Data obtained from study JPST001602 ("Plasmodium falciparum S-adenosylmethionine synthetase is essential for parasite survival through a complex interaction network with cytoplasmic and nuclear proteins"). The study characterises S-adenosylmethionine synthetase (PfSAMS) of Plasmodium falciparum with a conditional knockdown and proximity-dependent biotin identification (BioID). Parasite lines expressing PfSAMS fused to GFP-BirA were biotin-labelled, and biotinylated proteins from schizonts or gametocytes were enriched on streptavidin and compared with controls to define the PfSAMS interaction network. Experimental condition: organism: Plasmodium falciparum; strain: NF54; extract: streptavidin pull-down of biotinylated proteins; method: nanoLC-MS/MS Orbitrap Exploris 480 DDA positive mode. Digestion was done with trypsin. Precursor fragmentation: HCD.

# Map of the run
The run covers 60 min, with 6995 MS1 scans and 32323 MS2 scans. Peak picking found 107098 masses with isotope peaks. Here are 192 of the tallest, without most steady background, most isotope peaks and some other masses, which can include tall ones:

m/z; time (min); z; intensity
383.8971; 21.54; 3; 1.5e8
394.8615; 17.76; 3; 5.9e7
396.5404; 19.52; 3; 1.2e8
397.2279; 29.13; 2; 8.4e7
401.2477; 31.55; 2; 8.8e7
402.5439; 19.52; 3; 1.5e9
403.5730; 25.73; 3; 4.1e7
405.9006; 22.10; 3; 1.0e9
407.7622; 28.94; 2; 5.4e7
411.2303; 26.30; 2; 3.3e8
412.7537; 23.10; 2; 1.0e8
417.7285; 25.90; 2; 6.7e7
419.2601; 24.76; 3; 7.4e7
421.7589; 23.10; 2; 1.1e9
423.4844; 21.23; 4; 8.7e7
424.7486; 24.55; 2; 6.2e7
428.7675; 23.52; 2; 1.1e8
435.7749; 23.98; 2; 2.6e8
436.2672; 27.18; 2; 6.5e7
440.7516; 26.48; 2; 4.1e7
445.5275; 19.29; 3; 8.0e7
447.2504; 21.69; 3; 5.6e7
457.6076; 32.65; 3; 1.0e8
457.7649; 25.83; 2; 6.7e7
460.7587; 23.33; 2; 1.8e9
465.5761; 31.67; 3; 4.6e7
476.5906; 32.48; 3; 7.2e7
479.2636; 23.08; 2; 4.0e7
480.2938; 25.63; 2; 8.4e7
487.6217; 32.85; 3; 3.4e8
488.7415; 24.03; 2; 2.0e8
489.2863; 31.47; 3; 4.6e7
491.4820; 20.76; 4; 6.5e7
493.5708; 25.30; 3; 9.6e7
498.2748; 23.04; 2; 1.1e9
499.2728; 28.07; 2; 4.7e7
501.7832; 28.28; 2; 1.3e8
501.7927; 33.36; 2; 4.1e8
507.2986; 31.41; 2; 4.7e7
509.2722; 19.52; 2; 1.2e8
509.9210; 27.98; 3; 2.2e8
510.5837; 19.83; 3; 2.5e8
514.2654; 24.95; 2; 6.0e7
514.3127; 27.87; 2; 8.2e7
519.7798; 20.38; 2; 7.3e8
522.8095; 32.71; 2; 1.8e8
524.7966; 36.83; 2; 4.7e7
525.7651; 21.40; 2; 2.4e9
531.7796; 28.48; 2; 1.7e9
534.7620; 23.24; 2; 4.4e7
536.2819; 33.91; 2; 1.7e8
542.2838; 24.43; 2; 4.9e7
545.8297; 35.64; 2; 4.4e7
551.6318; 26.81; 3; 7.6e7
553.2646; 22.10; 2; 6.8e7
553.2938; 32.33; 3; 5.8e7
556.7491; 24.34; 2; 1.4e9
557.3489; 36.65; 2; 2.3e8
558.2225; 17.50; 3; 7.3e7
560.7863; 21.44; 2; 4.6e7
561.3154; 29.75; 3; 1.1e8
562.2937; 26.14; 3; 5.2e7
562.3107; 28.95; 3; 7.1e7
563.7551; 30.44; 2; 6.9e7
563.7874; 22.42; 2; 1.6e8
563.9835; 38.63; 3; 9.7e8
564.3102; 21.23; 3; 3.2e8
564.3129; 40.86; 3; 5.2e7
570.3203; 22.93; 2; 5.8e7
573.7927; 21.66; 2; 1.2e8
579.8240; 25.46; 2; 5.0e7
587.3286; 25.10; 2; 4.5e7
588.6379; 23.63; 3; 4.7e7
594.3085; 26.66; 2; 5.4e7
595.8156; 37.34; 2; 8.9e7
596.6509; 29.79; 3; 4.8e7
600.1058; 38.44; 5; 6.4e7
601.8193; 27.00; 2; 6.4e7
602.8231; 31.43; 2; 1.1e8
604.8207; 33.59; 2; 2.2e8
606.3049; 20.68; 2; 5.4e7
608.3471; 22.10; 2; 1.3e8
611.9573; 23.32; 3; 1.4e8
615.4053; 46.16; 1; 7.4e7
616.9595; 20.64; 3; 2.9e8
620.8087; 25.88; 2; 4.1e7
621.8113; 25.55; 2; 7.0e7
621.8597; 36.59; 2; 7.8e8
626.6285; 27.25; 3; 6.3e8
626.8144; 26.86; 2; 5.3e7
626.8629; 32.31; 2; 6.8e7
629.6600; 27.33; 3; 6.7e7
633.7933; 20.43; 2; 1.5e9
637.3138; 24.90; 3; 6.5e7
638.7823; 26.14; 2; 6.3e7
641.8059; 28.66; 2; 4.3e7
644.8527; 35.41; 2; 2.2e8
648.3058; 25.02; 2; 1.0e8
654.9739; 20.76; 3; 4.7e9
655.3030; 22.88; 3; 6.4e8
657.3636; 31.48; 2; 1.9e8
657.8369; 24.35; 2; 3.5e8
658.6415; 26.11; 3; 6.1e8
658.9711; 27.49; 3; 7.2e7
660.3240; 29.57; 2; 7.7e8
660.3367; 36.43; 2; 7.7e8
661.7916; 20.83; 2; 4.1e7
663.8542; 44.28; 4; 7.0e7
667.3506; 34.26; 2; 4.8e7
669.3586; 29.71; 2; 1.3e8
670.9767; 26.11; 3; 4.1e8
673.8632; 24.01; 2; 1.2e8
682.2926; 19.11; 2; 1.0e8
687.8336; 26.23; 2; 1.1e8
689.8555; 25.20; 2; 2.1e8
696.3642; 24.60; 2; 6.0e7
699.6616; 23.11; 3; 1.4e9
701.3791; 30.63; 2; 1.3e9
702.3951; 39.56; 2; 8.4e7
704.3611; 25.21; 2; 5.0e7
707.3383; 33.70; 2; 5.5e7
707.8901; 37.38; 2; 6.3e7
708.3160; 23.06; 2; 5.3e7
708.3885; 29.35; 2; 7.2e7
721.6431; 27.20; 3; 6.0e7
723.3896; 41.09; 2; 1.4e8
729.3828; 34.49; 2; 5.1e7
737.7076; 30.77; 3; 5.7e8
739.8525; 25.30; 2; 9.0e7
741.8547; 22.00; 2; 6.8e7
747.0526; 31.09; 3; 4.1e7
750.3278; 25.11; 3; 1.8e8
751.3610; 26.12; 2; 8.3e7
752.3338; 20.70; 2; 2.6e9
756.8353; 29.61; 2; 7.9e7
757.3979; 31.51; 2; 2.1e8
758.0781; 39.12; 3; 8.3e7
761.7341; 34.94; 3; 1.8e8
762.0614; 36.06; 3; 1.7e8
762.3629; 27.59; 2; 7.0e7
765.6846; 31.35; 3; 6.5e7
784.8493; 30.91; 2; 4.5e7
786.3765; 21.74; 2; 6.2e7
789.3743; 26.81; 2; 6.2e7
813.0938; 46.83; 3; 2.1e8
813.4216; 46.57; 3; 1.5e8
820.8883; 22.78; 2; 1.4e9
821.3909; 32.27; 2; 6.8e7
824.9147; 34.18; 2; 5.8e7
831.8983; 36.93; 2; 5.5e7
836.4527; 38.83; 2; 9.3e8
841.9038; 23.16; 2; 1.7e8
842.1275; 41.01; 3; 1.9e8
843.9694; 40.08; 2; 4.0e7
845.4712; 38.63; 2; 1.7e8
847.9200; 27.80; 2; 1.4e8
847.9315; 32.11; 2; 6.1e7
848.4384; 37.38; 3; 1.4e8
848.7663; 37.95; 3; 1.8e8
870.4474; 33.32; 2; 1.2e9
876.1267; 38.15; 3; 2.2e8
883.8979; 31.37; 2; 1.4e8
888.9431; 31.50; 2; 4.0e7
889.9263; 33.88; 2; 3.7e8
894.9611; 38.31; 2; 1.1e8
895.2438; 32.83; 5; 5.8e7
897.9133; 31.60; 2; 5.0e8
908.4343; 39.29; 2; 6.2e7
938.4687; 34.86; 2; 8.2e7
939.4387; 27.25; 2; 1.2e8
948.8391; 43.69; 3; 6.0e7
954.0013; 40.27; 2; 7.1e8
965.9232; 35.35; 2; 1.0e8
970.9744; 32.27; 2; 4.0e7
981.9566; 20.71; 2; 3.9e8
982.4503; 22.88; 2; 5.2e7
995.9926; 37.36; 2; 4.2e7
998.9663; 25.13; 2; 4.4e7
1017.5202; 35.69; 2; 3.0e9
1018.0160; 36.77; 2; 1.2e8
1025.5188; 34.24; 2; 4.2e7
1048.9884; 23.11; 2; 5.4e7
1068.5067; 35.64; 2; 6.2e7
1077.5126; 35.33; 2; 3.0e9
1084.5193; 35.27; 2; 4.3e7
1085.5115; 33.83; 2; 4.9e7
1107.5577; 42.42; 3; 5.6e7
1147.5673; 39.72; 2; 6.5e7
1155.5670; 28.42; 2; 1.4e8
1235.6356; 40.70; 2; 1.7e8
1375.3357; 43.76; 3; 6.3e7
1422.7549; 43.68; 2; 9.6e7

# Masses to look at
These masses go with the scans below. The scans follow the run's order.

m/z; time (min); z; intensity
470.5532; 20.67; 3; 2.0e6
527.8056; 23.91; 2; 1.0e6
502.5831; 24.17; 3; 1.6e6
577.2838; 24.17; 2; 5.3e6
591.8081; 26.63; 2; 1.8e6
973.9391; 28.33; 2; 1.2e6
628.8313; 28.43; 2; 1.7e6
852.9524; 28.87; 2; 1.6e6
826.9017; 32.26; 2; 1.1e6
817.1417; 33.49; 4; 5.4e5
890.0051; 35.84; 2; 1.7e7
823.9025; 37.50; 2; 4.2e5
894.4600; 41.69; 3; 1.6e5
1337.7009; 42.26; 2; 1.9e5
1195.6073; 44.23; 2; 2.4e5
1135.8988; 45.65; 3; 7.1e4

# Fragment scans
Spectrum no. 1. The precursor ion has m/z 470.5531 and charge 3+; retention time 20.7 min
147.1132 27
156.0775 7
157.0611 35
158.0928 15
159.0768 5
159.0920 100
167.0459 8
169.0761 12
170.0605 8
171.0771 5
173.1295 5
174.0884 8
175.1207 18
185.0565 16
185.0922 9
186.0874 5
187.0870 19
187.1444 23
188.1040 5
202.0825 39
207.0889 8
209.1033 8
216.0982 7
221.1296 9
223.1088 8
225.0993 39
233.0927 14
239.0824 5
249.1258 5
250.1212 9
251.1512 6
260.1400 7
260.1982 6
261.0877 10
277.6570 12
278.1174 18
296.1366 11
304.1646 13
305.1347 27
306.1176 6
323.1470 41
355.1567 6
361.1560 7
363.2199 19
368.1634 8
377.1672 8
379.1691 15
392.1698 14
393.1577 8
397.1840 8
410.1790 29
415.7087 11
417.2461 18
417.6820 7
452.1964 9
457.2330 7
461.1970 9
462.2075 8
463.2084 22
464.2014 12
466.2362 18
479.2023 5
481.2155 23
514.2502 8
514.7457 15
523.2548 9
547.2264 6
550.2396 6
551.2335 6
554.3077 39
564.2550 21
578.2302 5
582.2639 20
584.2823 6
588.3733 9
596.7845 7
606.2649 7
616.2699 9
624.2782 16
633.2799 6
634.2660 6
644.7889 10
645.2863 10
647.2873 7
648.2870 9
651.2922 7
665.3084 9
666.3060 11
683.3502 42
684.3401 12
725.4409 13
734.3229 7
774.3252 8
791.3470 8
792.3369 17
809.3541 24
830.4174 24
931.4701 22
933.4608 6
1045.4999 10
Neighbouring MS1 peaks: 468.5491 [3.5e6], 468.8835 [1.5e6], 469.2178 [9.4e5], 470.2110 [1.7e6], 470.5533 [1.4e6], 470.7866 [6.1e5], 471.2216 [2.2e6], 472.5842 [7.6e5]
Fragment ions:
y5	683.3502
b2	202.0825
y4	554.3077
y6	830.4174
y7	931.4701
y1	175.1207
y7²⁺	466.2362
y3	417.2461
b2-NH3	185.0565
y8-NH3²⁺	514.7457
y1-NH3	158.0928
y2	304.1646
y4²⁺	277.6570
y6²⁺	415.7087
y8	1045.4999
y8²⁺	523.2548
a2	174.0884
y8-H2O²⁺	514.2502
y7-H2O²⁺	457.2330
Top hit: SNYNTFEHIER (0.99)

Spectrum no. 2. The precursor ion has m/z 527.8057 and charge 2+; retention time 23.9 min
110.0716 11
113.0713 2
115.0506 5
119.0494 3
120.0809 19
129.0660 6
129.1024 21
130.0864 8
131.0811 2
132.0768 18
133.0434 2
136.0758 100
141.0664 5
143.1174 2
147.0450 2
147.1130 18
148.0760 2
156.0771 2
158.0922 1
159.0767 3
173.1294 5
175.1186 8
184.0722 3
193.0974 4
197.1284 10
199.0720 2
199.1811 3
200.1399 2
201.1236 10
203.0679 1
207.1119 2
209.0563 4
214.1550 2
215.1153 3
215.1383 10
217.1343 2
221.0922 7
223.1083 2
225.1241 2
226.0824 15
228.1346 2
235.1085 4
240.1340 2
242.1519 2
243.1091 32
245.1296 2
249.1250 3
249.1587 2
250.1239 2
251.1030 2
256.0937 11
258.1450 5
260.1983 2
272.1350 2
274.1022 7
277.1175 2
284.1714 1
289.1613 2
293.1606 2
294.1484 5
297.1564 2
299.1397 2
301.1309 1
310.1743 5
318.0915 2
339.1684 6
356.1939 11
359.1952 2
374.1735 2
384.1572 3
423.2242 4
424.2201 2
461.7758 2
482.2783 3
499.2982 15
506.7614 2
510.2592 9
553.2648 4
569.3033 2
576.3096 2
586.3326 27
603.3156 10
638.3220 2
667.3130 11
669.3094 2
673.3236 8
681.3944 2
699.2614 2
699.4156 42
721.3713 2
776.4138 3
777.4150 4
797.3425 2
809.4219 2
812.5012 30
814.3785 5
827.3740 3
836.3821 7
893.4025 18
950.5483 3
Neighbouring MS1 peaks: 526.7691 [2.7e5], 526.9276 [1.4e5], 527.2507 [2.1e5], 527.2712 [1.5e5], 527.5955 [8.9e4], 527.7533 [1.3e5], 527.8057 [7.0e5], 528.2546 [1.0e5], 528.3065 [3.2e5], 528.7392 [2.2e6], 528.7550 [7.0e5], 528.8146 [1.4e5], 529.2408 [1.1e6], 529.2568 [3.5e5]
Fragment ions:
y6	699.4156
b2	243.1091
y7	812.5012
y5	586.3326
y4	499.2982
b2-NH3	226.0824
b3	356.1939
y1	175.1186
b3-NH3	339.1684
a2	215.1153
y4-NH3	482.2783
y2-NH3	272.1350
y5-NH3	569.3033
y8-H2O²⁺	461.7758
y2	289.1613
y1-NH3	158.0922
Top hit: NQILSPINR (0.99)
Further peaks fit a co-eluting peptide: YGYYSFEK, charge 2, m/z 528.74; its peaks: y1 147.1130, b2 221.0922, b3 384.1572, y3 423.2242, y4 510.2592, y5 673.3236, y6 836.3821, y7 893.4025

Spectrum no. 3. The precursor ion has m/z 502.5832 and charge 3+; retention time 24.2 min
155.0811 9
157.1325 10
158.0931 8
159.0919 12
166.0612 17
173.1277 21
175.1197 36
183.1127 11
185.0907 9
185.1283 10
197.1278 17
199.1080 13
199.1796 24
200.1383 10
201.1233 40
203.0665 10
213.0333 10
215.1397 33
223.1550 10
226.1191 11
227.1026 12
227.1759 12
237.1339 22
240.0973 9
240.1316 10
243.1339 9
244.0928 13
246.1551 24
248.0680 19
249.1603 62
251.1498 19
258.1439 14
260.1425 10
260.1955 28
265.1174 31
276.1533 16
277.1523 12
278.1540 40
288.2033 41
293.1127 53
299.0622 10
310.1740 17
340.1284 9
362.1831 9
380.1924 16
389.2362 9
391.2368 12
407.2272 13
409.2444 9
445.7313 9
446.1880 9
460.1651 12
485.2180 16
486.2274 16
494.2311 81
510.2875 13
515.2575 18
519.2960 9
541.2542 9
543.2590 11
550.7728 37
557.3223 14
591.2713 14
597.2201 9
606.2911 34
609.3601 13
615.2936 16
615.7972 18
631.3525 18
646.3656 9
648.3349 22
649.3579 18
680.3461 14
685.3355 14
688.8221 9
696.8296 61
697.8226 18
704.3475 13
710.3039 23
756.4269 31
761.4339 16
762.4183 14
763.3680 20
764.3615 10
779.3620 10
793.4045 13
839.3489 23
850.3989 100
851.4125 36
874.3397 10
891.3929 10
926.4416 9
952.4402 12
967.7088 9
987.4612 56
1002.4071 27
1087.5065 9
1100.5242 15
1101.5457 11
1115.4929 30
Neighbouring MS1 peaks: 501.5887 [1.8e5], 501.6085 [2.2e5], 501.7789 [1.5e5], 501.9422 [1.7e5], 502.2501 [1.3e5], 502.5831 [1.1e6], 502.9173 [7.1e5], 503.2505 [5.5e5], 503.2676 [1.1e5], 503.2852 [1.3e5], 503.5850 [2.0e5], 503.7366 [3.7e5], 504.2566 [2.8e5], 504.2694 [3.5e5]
Fragment ions:
y7	850.3989
b8²⁺	494.2311
a2	249.1603
y11²⁺	696.8296
b8	987.4612
y2	278.1540
y9²⁺	550.7728
b10-NH3²⁺	606.2911
b9	1115.4929
y5	648.3349
y6	763.3680
y10²⁺ M+1	615.7972
b8-H2O²⁺	485.2180
internal ELH	380.1924
y10²⁺	615.2936
y9	1100.5242
b2	277.1523
internal SDEQ	460.1651
y3	391.2368
internal YELH	543.2590
y2-H2O	260.1425
y4	519.2960
a9	1087.5065
internal ELH-H2O	362.1831
Top hit: IYELHSDEQLMK (0.99)

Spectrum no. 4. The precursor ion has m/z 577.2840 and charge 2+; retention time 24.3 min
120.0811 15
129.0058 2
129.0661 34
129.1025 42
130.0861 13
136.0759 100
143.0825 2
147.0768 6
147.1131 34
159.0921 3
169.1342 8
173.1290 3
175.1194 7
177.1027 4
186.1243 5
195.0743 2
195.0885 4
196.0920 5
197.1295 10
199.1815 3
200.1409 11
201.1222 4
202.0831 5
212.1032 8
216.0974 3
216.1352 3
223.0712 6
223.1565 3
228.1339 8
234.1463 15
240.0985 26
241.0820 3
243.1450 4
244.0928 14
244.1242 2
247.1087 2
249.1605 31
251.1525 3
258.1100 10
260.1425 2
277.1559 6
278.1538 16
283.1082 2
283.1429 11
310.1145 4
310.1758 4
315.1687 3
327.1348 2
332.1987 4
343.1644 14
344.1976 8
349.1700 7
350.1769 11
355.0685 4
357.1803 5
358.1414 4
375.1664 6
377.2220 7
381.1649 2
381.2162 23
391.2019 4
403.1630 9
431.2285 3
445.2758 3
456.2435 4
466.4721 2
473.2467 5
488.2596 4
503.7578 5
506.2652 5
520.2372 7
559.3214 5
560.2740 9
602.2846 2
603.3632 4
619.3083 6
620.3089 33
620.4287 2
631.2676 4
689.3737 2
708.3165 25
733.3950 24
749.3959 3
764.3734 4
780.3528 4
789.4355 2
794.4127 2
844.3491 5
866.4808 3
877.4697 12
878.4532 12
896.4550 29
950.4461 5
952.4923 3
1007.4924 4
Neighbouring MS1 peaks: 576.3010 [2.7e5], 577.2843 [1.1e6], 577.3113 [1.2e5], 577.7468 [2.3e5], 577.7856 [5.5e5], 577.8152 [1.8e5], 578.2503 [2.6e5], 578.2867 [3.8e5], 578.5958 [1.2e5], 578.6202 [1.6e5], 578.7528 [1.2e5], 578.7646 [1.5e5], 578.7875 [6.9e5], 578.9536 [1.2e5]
Fragment ions:
Y immonium	136.0759
y1-H2O	129.1025
y1	147.1131
y5	620.3089
y7	896.4550
b2-H2O	240.0985
y6	733.3950
y2	278.1538
internal NEV	343.1644
y1-NH3	130.0861
y7-H2O	878.4532
b2	258.1100
b3-H2O	403.1630
internal YINE	520.2372
y3	377.2220
internal INE	357.1803
y4	506.2652
y8-H2O²⁺	503.7578
y8-NH3	1007.4924
internal INEV	456.2435
y4-H2O	488.2596
b5-NH3	631.2676
b2-NH3	241.0820
y2-H2O	260.1425
Top hit: EQYINEVMK (0.99)

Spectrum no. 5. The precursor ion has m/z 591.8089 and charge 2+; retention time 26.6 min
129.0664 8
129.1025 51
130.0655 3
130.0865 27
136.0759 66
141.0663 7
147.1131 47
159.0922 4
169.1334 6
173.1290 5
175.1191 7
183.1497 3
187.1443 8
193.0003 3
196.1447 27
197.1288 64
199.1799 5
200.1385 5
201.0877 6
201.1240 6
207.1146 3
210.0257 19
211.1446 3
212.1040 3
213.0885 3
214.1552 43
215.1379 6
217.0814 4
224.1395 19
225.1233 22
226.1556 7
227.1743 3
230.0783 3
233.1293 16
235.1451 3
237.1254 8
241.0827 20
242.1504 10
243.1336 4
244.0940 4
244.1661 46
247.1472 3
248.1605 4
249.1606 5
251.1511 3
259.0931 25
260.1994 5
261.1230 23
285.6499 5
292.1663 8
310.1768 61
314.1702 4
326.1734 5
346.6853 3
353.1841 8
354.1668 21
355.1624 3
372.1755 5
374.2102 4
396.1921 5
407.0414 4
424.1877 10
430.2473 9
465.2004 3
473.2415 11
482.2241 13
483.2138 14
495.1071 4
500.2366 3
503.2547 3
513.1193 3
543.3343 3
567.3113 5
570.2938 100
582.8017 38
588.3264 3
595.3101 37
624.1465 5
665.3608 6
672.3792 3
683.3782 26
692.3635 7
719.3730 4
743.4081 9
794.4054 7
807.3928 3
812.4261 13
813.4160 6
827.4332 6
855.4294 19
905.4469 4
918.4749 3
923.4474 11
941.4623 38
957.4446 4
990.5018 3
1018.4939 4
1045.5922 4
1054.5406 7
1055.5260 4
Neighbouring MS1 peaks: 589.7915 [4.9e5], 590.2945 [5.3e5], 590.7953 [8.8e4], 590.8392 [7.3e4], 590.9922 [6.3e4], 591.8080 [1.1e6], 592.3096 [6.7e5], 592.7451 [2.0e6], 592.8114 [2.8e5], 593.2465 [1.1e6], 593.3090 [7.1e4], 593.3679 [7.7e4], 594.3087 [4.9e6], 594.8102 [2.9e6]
Fragment ions:
y4	570.2938
Y immonium	136.0759
y2	310.1768
y1-H2O	129.1025
y1	147.1131
a2	214.1552
y7	941.4623
precursor-H2O²⁺	582.8017
b5-H2O	595.3101
y1-NH3	130.0865
y5	683.3782
internal EE	259.0931
internal PY	261.1230
b2-NH3	225.1233
b3-NH3	354.1668
internal EE-H2O	241.0827
b2-H2O	224.1395
b7-H2O	855.4294
internal PY-CO	233.1293
b4-NH3	483.2138
y6	812.4261
b4-H2O	482.2241
y3	473.2415
y7-H2O	923.4474
internal PYY	424.1877
b2	242.1504
y2-H2O	292.1663
b3-H2O	353.1841
y8	1054.5406
b6-H2O	692.3635
y6-H2O	794.4054
internal LE-CO	215.1379
internal LEE	372.1755
y4²⁺	285.6499
internal LE	243.1336
internal LPY	374.2102
b8-H2O	1018.4939
internal LP-CO	183.1497
internal LP	211.1446
b4	500.2366
internal ELPY	503.2547
Top hit: QLEELPYYK (0.99)

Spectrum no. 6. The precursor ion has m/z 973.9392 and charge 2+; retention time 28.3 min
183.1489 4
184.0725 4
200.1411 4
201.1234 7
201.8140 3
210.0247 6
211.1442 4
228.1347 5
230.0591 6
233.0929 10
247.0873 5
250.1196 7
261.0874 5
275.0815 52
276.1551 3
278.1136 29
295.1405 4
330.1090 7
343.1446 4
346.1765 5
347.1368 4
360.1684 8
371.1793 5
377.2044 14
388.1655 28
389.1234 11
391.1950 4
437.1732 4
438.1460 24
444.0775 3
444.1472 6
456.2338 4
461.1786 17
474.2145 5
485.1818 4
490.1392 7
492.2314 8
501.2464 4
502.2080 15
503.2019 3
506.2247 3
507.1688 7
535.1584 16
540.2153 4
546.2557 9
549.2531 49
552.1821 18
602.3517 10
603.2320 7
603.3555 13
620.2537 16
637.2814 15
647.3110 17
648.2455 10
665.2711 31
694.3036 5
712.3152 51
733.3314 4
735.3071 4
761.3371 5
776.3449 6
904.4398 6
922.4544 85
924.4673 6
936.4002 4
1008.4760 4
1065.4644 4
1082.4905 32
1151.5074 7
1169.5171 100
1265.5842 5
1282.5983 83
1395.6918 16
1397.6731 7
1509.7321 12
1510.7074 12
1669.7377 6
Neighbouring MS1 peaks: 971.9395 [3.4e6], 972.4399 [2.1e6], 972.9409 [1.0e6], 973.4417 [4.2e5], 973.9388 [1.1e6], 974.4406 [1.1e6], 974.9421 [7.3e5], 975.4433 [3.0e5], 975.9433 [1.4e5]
Fragment ions:
y10	1169.5171
y8	922.4544
y11	1282.5983
internal NC(+57.02)	275.0815
y6	712.3152
y5	549.2531
y9	1082.4905
b5	665.2711
b2	278.1136
internal C(+57.02)NI	388.1655
b3	438.1460
b4	552.1821
y12	1395.6918
b4-NH3	535.1584
a5	637.2814
internal NC(+57.02)NI	502.2080
y3	377.2044
y13	1509.7321
internal NC(+57.02)N	389.1234
b5-NH3	648.2455
internal PIYGD	546.2557
y4	492.2314
internal IS	201.1234
a2	250.1196
y10-H2O	1151.5074
y8-H2O	904.4398
y14	1669.7377
y11-NH3	1265.5842
y6-H2O	694.3036
internal NC(+57.02)-CO	247.0873
b2-NH3	261.0874
b6-NH3	761.3371
y4-H2O	474.2145
internal NI	228.1347
internal PI-CO	183.1489
internal NI-CO	200.1411
internal PI	211.1442
y9-NH3	1065.4644
internal C(+57.02)NII	501.2464
y2	276.1551
Top hit: YNC(+57.02)NIISC(+57.02)PIYGDTEK (0.99)

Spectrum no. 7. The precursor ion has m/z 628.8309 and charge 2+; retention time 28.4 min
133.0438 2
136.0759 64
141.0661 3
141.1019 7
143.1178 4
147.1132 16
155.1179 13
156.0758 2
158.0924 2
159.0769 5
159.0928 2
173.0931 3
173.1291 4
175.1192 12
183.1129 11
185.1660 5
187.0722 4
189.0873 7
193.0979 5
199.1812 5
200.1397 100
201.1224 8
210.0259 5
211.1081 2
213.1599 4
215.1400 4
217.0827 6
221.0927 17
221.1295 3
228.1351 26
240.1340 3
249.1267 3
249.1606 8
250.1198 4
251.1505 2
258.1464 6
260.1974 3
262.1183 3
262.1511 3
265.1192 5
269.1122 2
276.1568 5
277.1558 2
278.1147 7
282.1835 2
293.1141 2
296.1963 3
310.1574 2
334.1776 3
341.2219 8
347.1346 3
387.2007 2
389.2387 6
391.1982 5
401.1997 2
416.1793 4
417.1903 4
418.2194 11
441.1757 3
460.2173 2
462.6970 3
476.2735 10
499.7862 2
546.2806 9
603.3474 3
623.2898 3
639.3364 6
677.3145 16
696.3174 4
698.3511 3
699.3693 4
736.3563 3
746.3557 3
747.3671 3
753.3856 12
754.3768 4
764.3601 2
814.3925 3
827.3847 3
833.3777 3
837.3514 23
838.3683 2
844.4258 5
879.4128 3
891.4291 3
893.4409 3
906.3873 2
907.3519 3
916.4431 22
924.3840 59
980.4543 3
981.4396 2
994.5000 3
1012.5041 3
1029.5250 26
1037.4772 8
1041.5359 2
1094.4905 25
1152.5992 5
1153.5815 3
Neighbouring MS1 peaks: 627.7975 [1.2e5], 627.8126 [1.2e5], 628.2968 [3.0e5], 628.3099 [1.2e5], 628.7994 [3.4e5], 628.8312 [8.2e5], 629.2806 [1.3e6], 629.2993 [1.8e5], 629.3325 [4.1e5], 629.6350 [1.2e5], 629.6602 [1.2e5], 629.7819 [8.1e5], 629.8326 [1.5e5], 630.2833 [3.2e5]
Fragment ions:
a2	200.1397
Y immonium	136.0759
y8	1029.5250
b2	228.1351
y7	916.4431
y1	147.1132
y6	753.3856
internal SL-H2O	183.1129
y4	476.2735
internal SL	201.1224
internal LY-CO	249.1606
b3	341.2219
internal YN	278.1147
y2-H2O	258.1464
y5	639.3364
y3	389.2387
y2	276.1568
internal LYN	391.1982
internal SL-CO	173.1291
internal YN-CO	250.1198
y8-NH3	1012.5041
y6-NH3	736.3563
internal YNY	441.1757
b2-NH3	211.1081
b6-NH3	764.3601
internal LY	277.1558
Top hit: NILYNYSLEK (0.99)

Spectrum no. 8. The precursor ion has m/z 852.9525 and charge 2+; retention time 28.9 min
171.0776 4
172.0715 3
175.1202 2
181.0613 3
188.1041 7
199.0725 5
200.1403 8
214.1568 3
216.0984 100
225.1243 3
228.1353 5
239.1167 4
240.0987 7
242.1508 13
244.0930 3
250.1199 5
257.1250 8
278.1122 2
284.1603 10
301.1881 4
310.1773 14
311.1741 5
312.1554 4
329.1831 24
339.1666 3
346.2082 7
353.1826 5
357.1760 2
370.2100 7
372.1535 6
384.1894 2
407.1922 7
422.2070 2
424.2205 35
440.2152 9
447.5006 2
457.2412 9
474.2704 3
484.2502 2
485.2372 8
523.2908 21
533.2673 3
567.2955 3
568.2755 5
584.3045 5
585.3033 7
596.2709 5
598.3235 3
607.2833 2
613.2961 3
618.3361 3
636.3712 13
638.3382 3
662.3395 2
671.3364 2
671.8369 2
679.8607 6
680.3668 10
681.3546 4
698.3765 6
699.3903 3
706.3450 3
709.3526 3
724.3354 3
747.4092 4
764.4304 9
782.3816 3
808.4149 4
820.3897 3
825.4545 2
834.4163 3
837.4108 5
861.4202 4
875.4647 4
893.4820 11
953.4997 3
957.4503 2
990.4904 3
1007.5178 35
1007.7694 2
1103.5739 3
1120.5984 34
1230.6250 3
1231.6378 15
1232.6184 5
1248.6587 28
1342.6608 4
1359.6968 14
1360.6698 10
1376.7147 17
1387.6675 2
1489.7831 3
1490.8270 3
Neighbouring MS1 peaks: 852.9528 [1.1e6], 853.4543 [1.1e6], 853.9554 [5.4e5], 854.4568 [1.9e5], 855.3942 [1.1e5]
Fragment ions:
b2	216.0984
y8	1007.5178
y3	424.2205
y9	1120.5984
y10	1248.6587
b3	329.1831
y4	523.2908
y11	1376.7147
y10-NH3	1231.6378
y11-NH3	1359.6968
y2	310.1773
internal IQ	242.1508
y5	636.3712
y7	893.4820
b6-H2O	680.3668
b4-NH3	440.2152
y6	764.4304
b4	457.2412
internal NI-CO	200.1403
internal QLNE	485.2372
internal QQ	257.1250
a2	188.1041
y3-NH3	407.1922
b5	585.3033
internal IQQ	370.2100
internal NEQ	372.1535
b6	698.3765
y11-H2O²⁺	679.8607
b5-NH3	568.2755
internal NI	228.1353
b2-NH3	199.0725
b3-H2O	311.1741
internal NY-CO	250.1199
b6-NH3	681.3546
y7-H2O	875.4647
b3-NH3	312.1554
y6-NH3	747.4092
a3	301.1881
internal NE	244.0930
internal LNE-H2O	339.1666
y8-NH3	990.4904
y12	1489.7831
y9-NH3	1103.5739
internal IQ-CO	214.1568
b5-H2O	567.2955
internal NIQQ	484.2502
internal NY	278.1122
internal LNE	357.1760
Top hit: TNIQQLNEQLVNYK (0.99)

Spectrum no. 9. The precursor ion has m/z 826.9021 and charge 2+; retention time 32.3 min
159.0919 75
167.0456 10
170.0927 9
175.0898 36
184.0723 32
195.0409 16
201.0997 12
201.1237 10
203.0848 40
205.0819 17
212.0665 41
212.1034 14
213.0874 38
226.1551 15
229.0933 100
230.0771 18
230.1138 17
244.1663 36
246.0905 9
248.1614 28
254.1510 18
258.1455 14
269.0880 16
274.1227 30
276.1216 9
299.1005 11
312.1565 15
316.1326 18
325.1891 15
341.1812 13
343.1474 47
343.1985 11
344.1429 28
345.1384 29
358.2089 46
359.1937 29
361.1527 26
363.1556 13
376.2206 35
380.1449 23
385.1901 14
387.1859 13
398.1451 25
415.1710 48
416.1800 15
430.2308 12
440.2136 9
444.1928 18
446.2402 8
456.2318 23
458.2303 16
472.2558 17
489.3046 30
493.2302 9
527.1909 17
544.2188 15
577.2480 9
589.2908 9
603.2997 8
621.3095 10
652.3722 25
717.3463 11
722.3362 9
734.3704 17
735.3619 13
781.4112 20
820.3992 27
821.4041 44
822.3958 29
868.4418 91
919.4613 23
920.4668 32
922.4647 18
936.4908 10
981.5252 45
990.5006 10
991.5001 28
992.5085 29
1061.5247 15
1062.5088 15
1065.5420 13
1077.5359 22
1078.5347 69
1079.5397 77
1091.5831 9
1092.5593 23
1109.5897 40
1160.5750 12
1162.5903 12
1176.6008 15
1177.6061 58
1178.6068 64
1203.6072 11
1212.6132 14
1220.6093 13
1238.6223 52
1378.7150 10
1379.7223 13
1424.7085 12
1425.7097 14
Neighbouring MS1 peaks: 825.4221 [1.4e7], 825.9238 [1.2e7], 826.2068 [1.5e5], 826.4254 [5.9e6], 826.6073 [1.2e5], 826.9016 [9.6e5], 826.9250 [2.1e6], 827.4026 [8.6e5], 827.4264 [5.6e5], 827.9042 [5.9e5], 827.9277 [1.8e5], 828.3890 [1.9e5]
Fragment ions:
b2	229.0933
y7	868.4418
W immonium	159.0919
y10	1238.6223
b3	415.1710
y3-H2O	358.2089
y8	981.5252
b2-NH3	212.0665
y9	1109.5897
y3	376.2206
y4	489.3046
y3-NH3	359.1937
y2	248.1614
b3-NH3	398.1451
y5	652.3722
y9-NH3	1092.5593
internal SEY	380.1449
y6	781.4112
b4-NH3	527.1909
b4	544.2188
internal IQT-H2O	325.1891
y11 M+1	1425.7097
y10-H2O	1220.6093
a2	201.0997
y11	1424.7085
internal IQT	343.1985
y9-H2O	1091.5831
internal ISEY	493.2302
Top hit: NNWEQISEYIQTK (0.99)

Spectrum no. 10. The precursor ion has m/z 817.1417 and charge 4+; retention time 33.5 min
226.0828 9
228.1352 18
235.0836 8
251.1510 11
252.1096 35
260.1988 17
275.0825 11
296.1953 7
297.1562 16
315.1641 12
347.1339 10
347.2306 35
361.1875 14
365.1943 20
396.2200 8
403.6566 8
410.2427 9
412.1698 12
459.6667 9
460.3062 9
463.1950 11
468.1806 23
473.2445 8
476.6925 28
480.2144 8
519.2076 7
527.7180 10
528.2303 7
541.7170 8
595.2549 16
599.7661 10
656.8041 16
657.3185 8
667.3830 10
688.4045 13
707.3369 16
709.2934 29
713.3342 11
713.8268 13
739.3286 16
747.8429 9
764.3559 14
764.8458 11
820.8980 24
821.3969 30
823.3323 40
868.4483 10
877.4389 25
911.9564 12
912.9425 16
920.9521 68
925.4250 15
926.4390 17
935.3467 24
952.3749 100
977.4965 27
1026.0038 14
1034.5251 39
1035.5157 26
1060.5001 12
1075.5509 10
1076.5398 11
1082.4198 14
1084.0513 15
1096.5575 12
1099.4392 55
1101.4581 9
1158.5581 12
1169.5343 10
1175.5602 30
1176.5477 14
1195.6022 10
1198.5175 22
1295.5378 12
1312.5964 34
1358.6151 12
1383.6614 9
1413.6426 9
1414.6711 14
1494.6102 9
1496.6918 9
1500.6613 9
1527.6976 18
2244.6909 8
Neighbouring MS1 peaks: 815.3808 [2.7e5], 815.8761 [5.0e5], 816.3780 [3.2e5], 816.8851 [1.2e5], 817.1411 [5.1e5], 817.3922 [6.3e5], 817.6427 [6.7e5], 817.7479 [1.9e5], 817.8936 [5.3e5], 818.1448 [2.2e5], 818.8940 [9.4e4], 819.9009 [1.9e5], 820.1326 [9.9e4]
Fragment ions:
b8	952.3749
y16²⁺	920.9521
b9	1099.4392
b7	823.3323
y18²⁺	1034.5251
y3	347.2306
b2	252.1096
y11	1312.5964
y14²⁺ M+1	821.3969
y10	1175.5602
b6	709.2934
b8²⁺	476.6925
y17²⁺	977.4965
y15²⁺	877.4389
y14²⁺	820.8980
b8-NH3	935.3467
b8-NH3²⁺	468.1806
b10	1198.5175
b3	365.1943
internal NL	228.1352
y13	1527.6976
y2	260.1988
internal NLS-H2O	297.1562
y12²⁺	707.3369
b5	595.2549
y11²⁺	656.8041
y19²⁺	1084.0513
y13²⁺	764.3559
y18-NH3²⁺	1026.0038
b9-NH3	1082.4198
internal FVN	361.1875
y6	688.4045
b7²⁺	412.1698
y16-H2O²⁺	911.9564
b20-H2O²⁺	1158.5581
internal NLS	315.1641
b11-NH3	1295.5378
internal HI	251.1510
b4-NH3	463.1950
b12²⁺	713.3342
y15-H2O²⁺	868.4483
y19-NH3²⁺	1075.5509
b10²⁺	599.7661
y12	1413.6426
y4	460.3062
b13-H2O²⁺	747.8429
b2-NH3	235.0836
b9-NH3²⁺	541.7170
b4	480.2144
b7-NH3²⁺	403.6566
Top hit: NHIDDNNEFVNLSILNTHDQEDNNISIK (0.99)

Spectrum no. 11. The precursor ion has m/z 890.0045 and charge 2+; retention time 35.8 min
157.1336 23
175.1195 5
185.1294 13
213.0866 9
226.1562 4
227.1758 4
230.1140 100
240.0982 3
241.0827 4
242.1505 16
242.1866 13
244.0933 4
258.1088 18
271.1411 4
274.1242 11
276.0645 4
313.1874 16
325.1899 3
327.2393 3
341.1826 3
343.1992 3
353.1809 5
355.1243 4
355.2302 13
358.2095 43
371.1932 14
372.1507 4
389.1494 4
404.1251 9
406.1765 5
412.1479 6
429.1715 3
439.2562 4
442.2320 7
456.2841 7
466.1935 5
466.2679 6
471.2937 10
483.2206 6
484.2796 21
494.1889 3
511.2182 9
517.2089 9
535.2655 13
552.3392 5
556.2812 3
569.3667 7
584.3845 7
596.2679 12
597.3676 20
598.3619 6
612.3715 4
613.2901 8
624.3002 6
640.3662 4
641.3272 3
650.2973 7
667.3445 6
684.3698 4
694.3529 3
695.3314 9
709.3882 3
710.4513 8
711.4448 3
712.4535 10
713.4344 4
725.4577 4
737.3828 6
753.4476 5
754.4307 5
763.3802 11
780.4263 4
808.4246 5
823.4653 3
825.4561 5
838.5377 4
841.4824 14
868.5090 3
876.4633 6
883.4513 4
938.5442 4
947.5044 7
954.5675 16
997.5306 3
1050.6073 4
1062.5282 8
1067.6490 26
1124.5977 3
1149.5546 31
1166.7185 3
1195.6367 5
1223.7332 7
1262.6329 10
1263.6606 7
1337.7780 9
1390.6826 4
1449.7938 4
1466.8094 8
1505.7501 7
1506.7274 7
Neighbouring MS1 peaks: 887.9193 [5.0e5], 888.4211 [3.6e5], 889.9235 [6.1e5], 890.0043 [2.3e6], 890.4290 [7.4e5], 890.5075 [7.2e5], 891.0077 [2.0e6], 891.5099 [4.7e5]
Fragment ions: nothing assigned
Top hit: not identified
Several fragments fit a peptide of similar m/z: IC(+57.02)DQISDAILDSC(+57.02)LR, charge 2, m/z 889.92; its peaks: y1 175.1195, b2 274.1242, b3 389.1494, b4 517.2089, y4 535.2655, y5 650.2973, y6 763.3802, y7 876.4633, y8 947.5044, y9 1062.5282, y10 1149.5546, y11 1262.6329

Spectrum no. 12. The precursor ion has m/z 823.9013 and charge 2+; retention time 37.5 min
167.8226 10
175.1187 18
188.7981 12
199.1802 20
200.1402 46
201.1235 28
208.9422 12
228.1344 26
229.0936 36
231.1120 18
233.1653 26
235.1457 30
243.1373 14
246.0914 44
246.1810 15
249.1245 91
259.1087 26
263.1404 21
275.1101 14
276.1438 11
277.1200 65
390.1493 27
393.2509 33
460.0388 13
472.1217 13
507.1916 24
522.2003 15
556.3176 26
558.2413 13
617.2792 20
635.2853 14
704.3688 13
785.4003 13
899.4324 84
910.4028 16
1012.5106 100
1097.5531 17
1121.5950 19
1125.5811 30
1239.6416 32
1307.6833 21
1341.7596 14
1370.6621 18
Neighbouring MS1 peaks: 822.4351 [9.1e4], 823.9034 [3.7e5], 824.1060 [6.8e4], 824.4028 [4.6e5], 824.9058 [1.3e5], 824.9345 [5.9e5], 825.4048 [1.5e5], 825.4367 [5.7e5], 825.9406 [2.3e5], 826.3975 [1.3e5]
Fragment ions:
y8	1012.5106
a2	249.1245
y7	899.4324
b2	277.1200
internal NI-CO	200.1402
internal MN	246.0914
internal NN	229.0936
y3	393.2509
y10	1239.6416
y9	1125.5811
b3-H2O	390.1493
internal NI	228.1344
y4	556.3176
b2-H2O	259.1087
b5-H2O	617.2792
y11	1370.6621
y2	246.1810
b4	522.2003
b5	635.2853
Top hit: EFMNIINNDYFVK (0.99)

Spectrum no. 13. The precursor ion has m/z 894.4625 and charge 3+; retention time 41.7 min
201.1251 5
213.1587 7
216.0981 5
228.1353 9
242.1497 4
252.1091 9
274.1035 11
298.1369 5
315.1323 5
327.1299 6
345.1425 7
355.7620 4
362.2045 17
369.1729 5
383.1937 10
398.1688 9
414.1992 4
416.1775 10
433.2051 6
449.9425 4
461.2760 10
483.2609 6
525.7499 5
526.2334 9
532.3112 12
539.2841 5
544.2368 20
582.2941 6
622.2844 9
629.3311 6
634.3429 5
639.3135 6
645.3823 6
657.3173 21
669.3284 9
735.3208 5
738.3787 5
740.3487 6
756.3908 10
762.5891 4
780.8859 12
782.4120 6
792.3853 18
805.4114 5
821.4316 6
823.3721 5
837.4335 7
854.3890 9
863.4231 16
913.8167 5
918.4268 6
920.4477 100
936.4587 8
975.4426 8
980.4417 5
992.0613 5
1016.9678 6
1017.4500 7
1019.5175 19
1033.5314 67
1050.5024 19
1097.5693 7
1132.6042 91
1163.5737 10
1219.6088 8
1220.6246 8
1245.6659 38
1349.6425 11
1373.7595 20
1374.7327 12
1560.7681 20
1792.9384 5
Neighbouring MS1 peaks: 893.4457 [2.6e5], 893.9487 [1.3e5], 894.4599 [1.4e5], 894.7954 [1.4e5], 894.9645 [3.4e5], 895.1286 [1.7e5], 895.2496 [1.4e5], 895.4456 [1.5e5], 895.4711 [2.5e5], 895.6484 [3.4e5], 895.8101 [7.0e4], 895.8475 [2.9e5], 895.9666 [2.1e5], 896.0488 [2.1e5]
Fragment ions:
y8	920.4477
y10	1132.6042
y9	1019.5175
b8	1050.5024
y3	362.2045
y5	532.3112
b11	1349.6425
y4	461.2760
b9	1163.5737
b7	936.4587
b9²⁺	582.2941
b7-H2O	918.4268
y6	645.3823
b8²⁺	525.7499
b6	823.3721
y7	805.4114
internal NIAD	414.1992
Top hit: KWSYEEINIADLSLVDC(+57.02)IAVSQK (0.90)
Further peaks fit a co-eluting peptide: TGDAAQIVIGAGINMAMR, charge 2, m/z 894.96; its peaks: b3 274.1035, b4 345.1425, b5 416.1775, b6 544.2368, y5 622.2844, b8 756.3908, y7 792.3853, y8 863.4231, y10 1033.5314

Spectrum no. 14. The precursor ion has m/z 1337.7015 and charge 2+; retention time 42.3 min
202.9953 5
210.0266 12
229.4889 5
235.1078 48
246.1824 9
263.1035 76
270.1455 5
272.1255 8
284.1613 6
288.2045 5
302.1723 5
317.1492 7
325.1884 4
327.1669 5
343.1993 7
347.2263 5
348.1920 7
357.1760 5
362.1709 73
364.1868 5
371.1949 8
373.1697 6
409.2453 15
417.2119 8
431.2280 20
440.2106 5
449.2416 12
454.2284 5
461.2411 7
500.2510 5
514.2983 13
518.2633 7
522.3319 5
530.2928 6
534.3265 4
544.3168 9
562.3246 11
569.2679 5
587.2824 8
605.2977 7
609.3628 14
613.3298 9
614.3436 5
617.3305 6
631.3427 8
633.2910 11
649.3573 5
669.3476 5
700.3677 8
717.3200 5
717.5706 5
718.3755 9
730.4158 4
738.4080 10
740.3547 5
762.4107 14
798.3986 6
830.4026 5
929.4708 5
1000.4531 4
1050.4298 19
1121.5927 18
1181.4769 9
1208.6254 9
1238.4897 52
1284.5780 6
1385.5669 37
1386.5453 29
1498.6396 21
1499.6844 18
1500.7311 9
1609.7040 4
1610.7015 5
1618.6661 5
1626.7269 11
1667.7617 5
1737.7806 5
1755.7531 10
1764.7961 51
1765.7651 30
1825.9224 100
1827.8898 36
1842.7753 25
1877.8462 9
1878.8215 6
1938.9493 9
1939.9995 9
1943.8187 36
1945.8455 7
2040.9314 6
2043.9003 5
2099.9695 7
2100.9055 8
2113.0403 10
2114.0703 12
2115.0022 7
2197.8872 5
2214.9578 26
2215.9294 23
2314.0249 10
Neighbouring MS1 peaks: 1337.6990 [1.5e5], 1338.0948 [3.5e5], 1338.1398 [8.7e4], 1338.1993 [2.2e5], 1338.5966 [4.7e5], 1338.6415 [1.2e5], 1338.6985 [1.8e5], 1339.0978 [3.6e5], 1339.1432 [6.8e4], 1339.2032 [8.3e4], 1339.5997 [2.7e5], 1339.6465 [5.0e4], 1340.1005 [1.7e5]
Fragment ions:
y15	1825.9224
b4-H2O	431.2280
y9	1121.5927
y6	762.4107
y4	514.2983
b4	449.2416
b5	562.3246
y18	2113.0403
b5-H2O	544.3168
y10	1208.6254
b7-H2O	718.3755
b6-H2O	631.3427
b3-H2O	284.1613
b3	302.1723
y2	288.2045
b6	649.3573
a5	534.3265
Top hit: SITFISSIPTQYQSPYVFTPEIR (0.90)

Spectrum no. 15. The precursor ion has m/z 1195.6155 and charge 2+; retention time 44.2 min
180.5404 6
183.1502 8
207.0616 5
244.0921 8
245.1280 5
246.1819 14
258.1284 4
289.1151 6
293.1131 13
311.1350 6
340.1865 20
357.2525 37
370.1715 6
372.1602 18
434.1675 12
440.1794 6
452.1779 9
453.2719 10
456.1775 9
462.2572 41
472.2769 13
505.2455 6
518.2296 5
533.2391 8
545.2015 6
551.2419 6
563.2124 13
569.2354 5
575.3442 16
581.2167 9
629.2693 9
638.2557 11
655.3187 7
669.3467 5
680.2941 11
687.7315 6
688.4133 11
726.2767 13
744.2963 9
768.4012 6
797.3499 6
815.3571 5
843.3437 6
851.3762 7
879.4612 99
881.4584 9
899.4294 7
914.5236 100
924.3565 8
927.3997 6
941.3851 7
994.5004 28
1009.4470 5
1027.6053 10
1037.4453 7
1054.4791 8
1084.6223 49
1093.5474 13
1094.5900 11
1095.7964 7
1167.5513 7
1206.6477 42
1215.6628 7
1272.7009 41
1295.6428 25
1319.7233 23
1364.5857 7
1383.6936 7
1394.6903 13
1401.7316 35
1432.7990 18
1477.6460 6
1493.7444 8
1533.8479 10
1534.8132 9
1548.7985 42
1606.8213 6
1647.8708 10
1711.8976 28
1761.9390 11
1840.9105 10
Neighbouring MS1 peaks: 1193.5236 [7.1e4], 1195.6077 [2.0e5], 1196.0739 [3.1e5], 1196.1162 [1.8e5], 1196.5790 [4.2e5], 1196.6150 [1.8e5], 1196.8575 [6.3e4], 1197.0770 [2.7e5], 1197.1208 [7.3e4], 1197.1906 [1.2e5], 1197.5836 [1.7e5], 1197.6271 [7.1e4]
Fragment ions:
y7	879.4612
y10	1206.6477
y3	357.2525
y8	994.5004
y11	1319.7233
b3	372.1602
y12	1432.7990
y9	1093.5474
b6-NH3	726.2767
y4	472.2769
y15	1761.9390
y13	1533.8479
y14	1647.8708
y15²⁺	881.4584
b5	629.2693
b9-NH3	1054.4791
b13-H2O	1493.7444
b8-NH3	941.3851
b10-NH3	1167.5513
b2	258.1284
Top hit: WANEQNNTLILVDPFYDPIK (0.90)

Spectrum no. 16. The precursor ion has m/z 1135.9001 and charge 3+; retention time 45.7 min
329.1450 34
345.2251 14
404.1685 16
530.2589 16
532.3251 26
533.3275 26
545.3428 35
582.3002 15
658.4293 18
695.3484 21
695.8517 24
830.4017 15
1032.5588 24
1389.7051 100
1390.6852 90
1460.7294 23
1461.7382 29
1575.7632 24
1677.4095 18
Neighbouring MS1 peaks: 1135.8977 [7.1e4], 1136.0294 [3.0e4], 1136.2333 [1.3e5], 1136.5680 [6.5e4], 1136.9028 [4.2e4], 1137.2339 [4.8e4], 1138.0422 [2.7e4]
Fragment ions:
y12	1389.7051
y5	545.3428
b3	329.1450
y13 M+1	1461.7382
y9	1032.5588
y14	1575.7632
y12²⁺ M+1	695.8517
y13	1460.7294
y12²⁺	695.3484
y6	658.4293
b7	830.4017
y3	345.2251
Top hit: AEQYQPLTASVSLQNSLDAPMEDC(+57.02)VISILGR (0.90)

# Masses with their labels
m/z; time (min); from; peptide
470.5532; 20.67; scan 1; SNYNTFEHIER
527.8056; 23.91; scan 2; NQILSPINR
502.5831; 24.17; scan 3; IYELHSDEQLMK
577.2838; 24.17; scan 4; EQYINEVMK
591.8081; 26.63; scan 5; QLEELPYYK
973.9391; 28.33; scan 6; YNC(+57.02)NIISC(+57.02)PIYGDTEK
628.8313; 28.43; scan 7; NILYNYSLEK
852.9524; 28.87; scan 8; TNIQQLNEQLVNYK
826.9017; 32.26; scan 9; NNWEQISEYIQTK
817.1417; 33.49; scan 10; NHIDDNNEFVNLSILNTHDQEDNNISIK
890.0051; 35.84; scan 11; unassigned
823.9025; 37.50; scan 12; EFMNIINNDYFVK
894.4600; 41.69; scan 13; KWSYEEINIADLSLVDC(+57.02)IAVSQK
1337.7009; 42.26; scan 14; SITFISSIPTQYQSPYVFTPEIR
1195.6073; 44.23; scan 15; WANEQNNTLILVDPFYDPIK
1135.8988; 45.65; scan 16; AEQYQPLTASVSLQNSLDAPMEDC(+57.02)VISILGR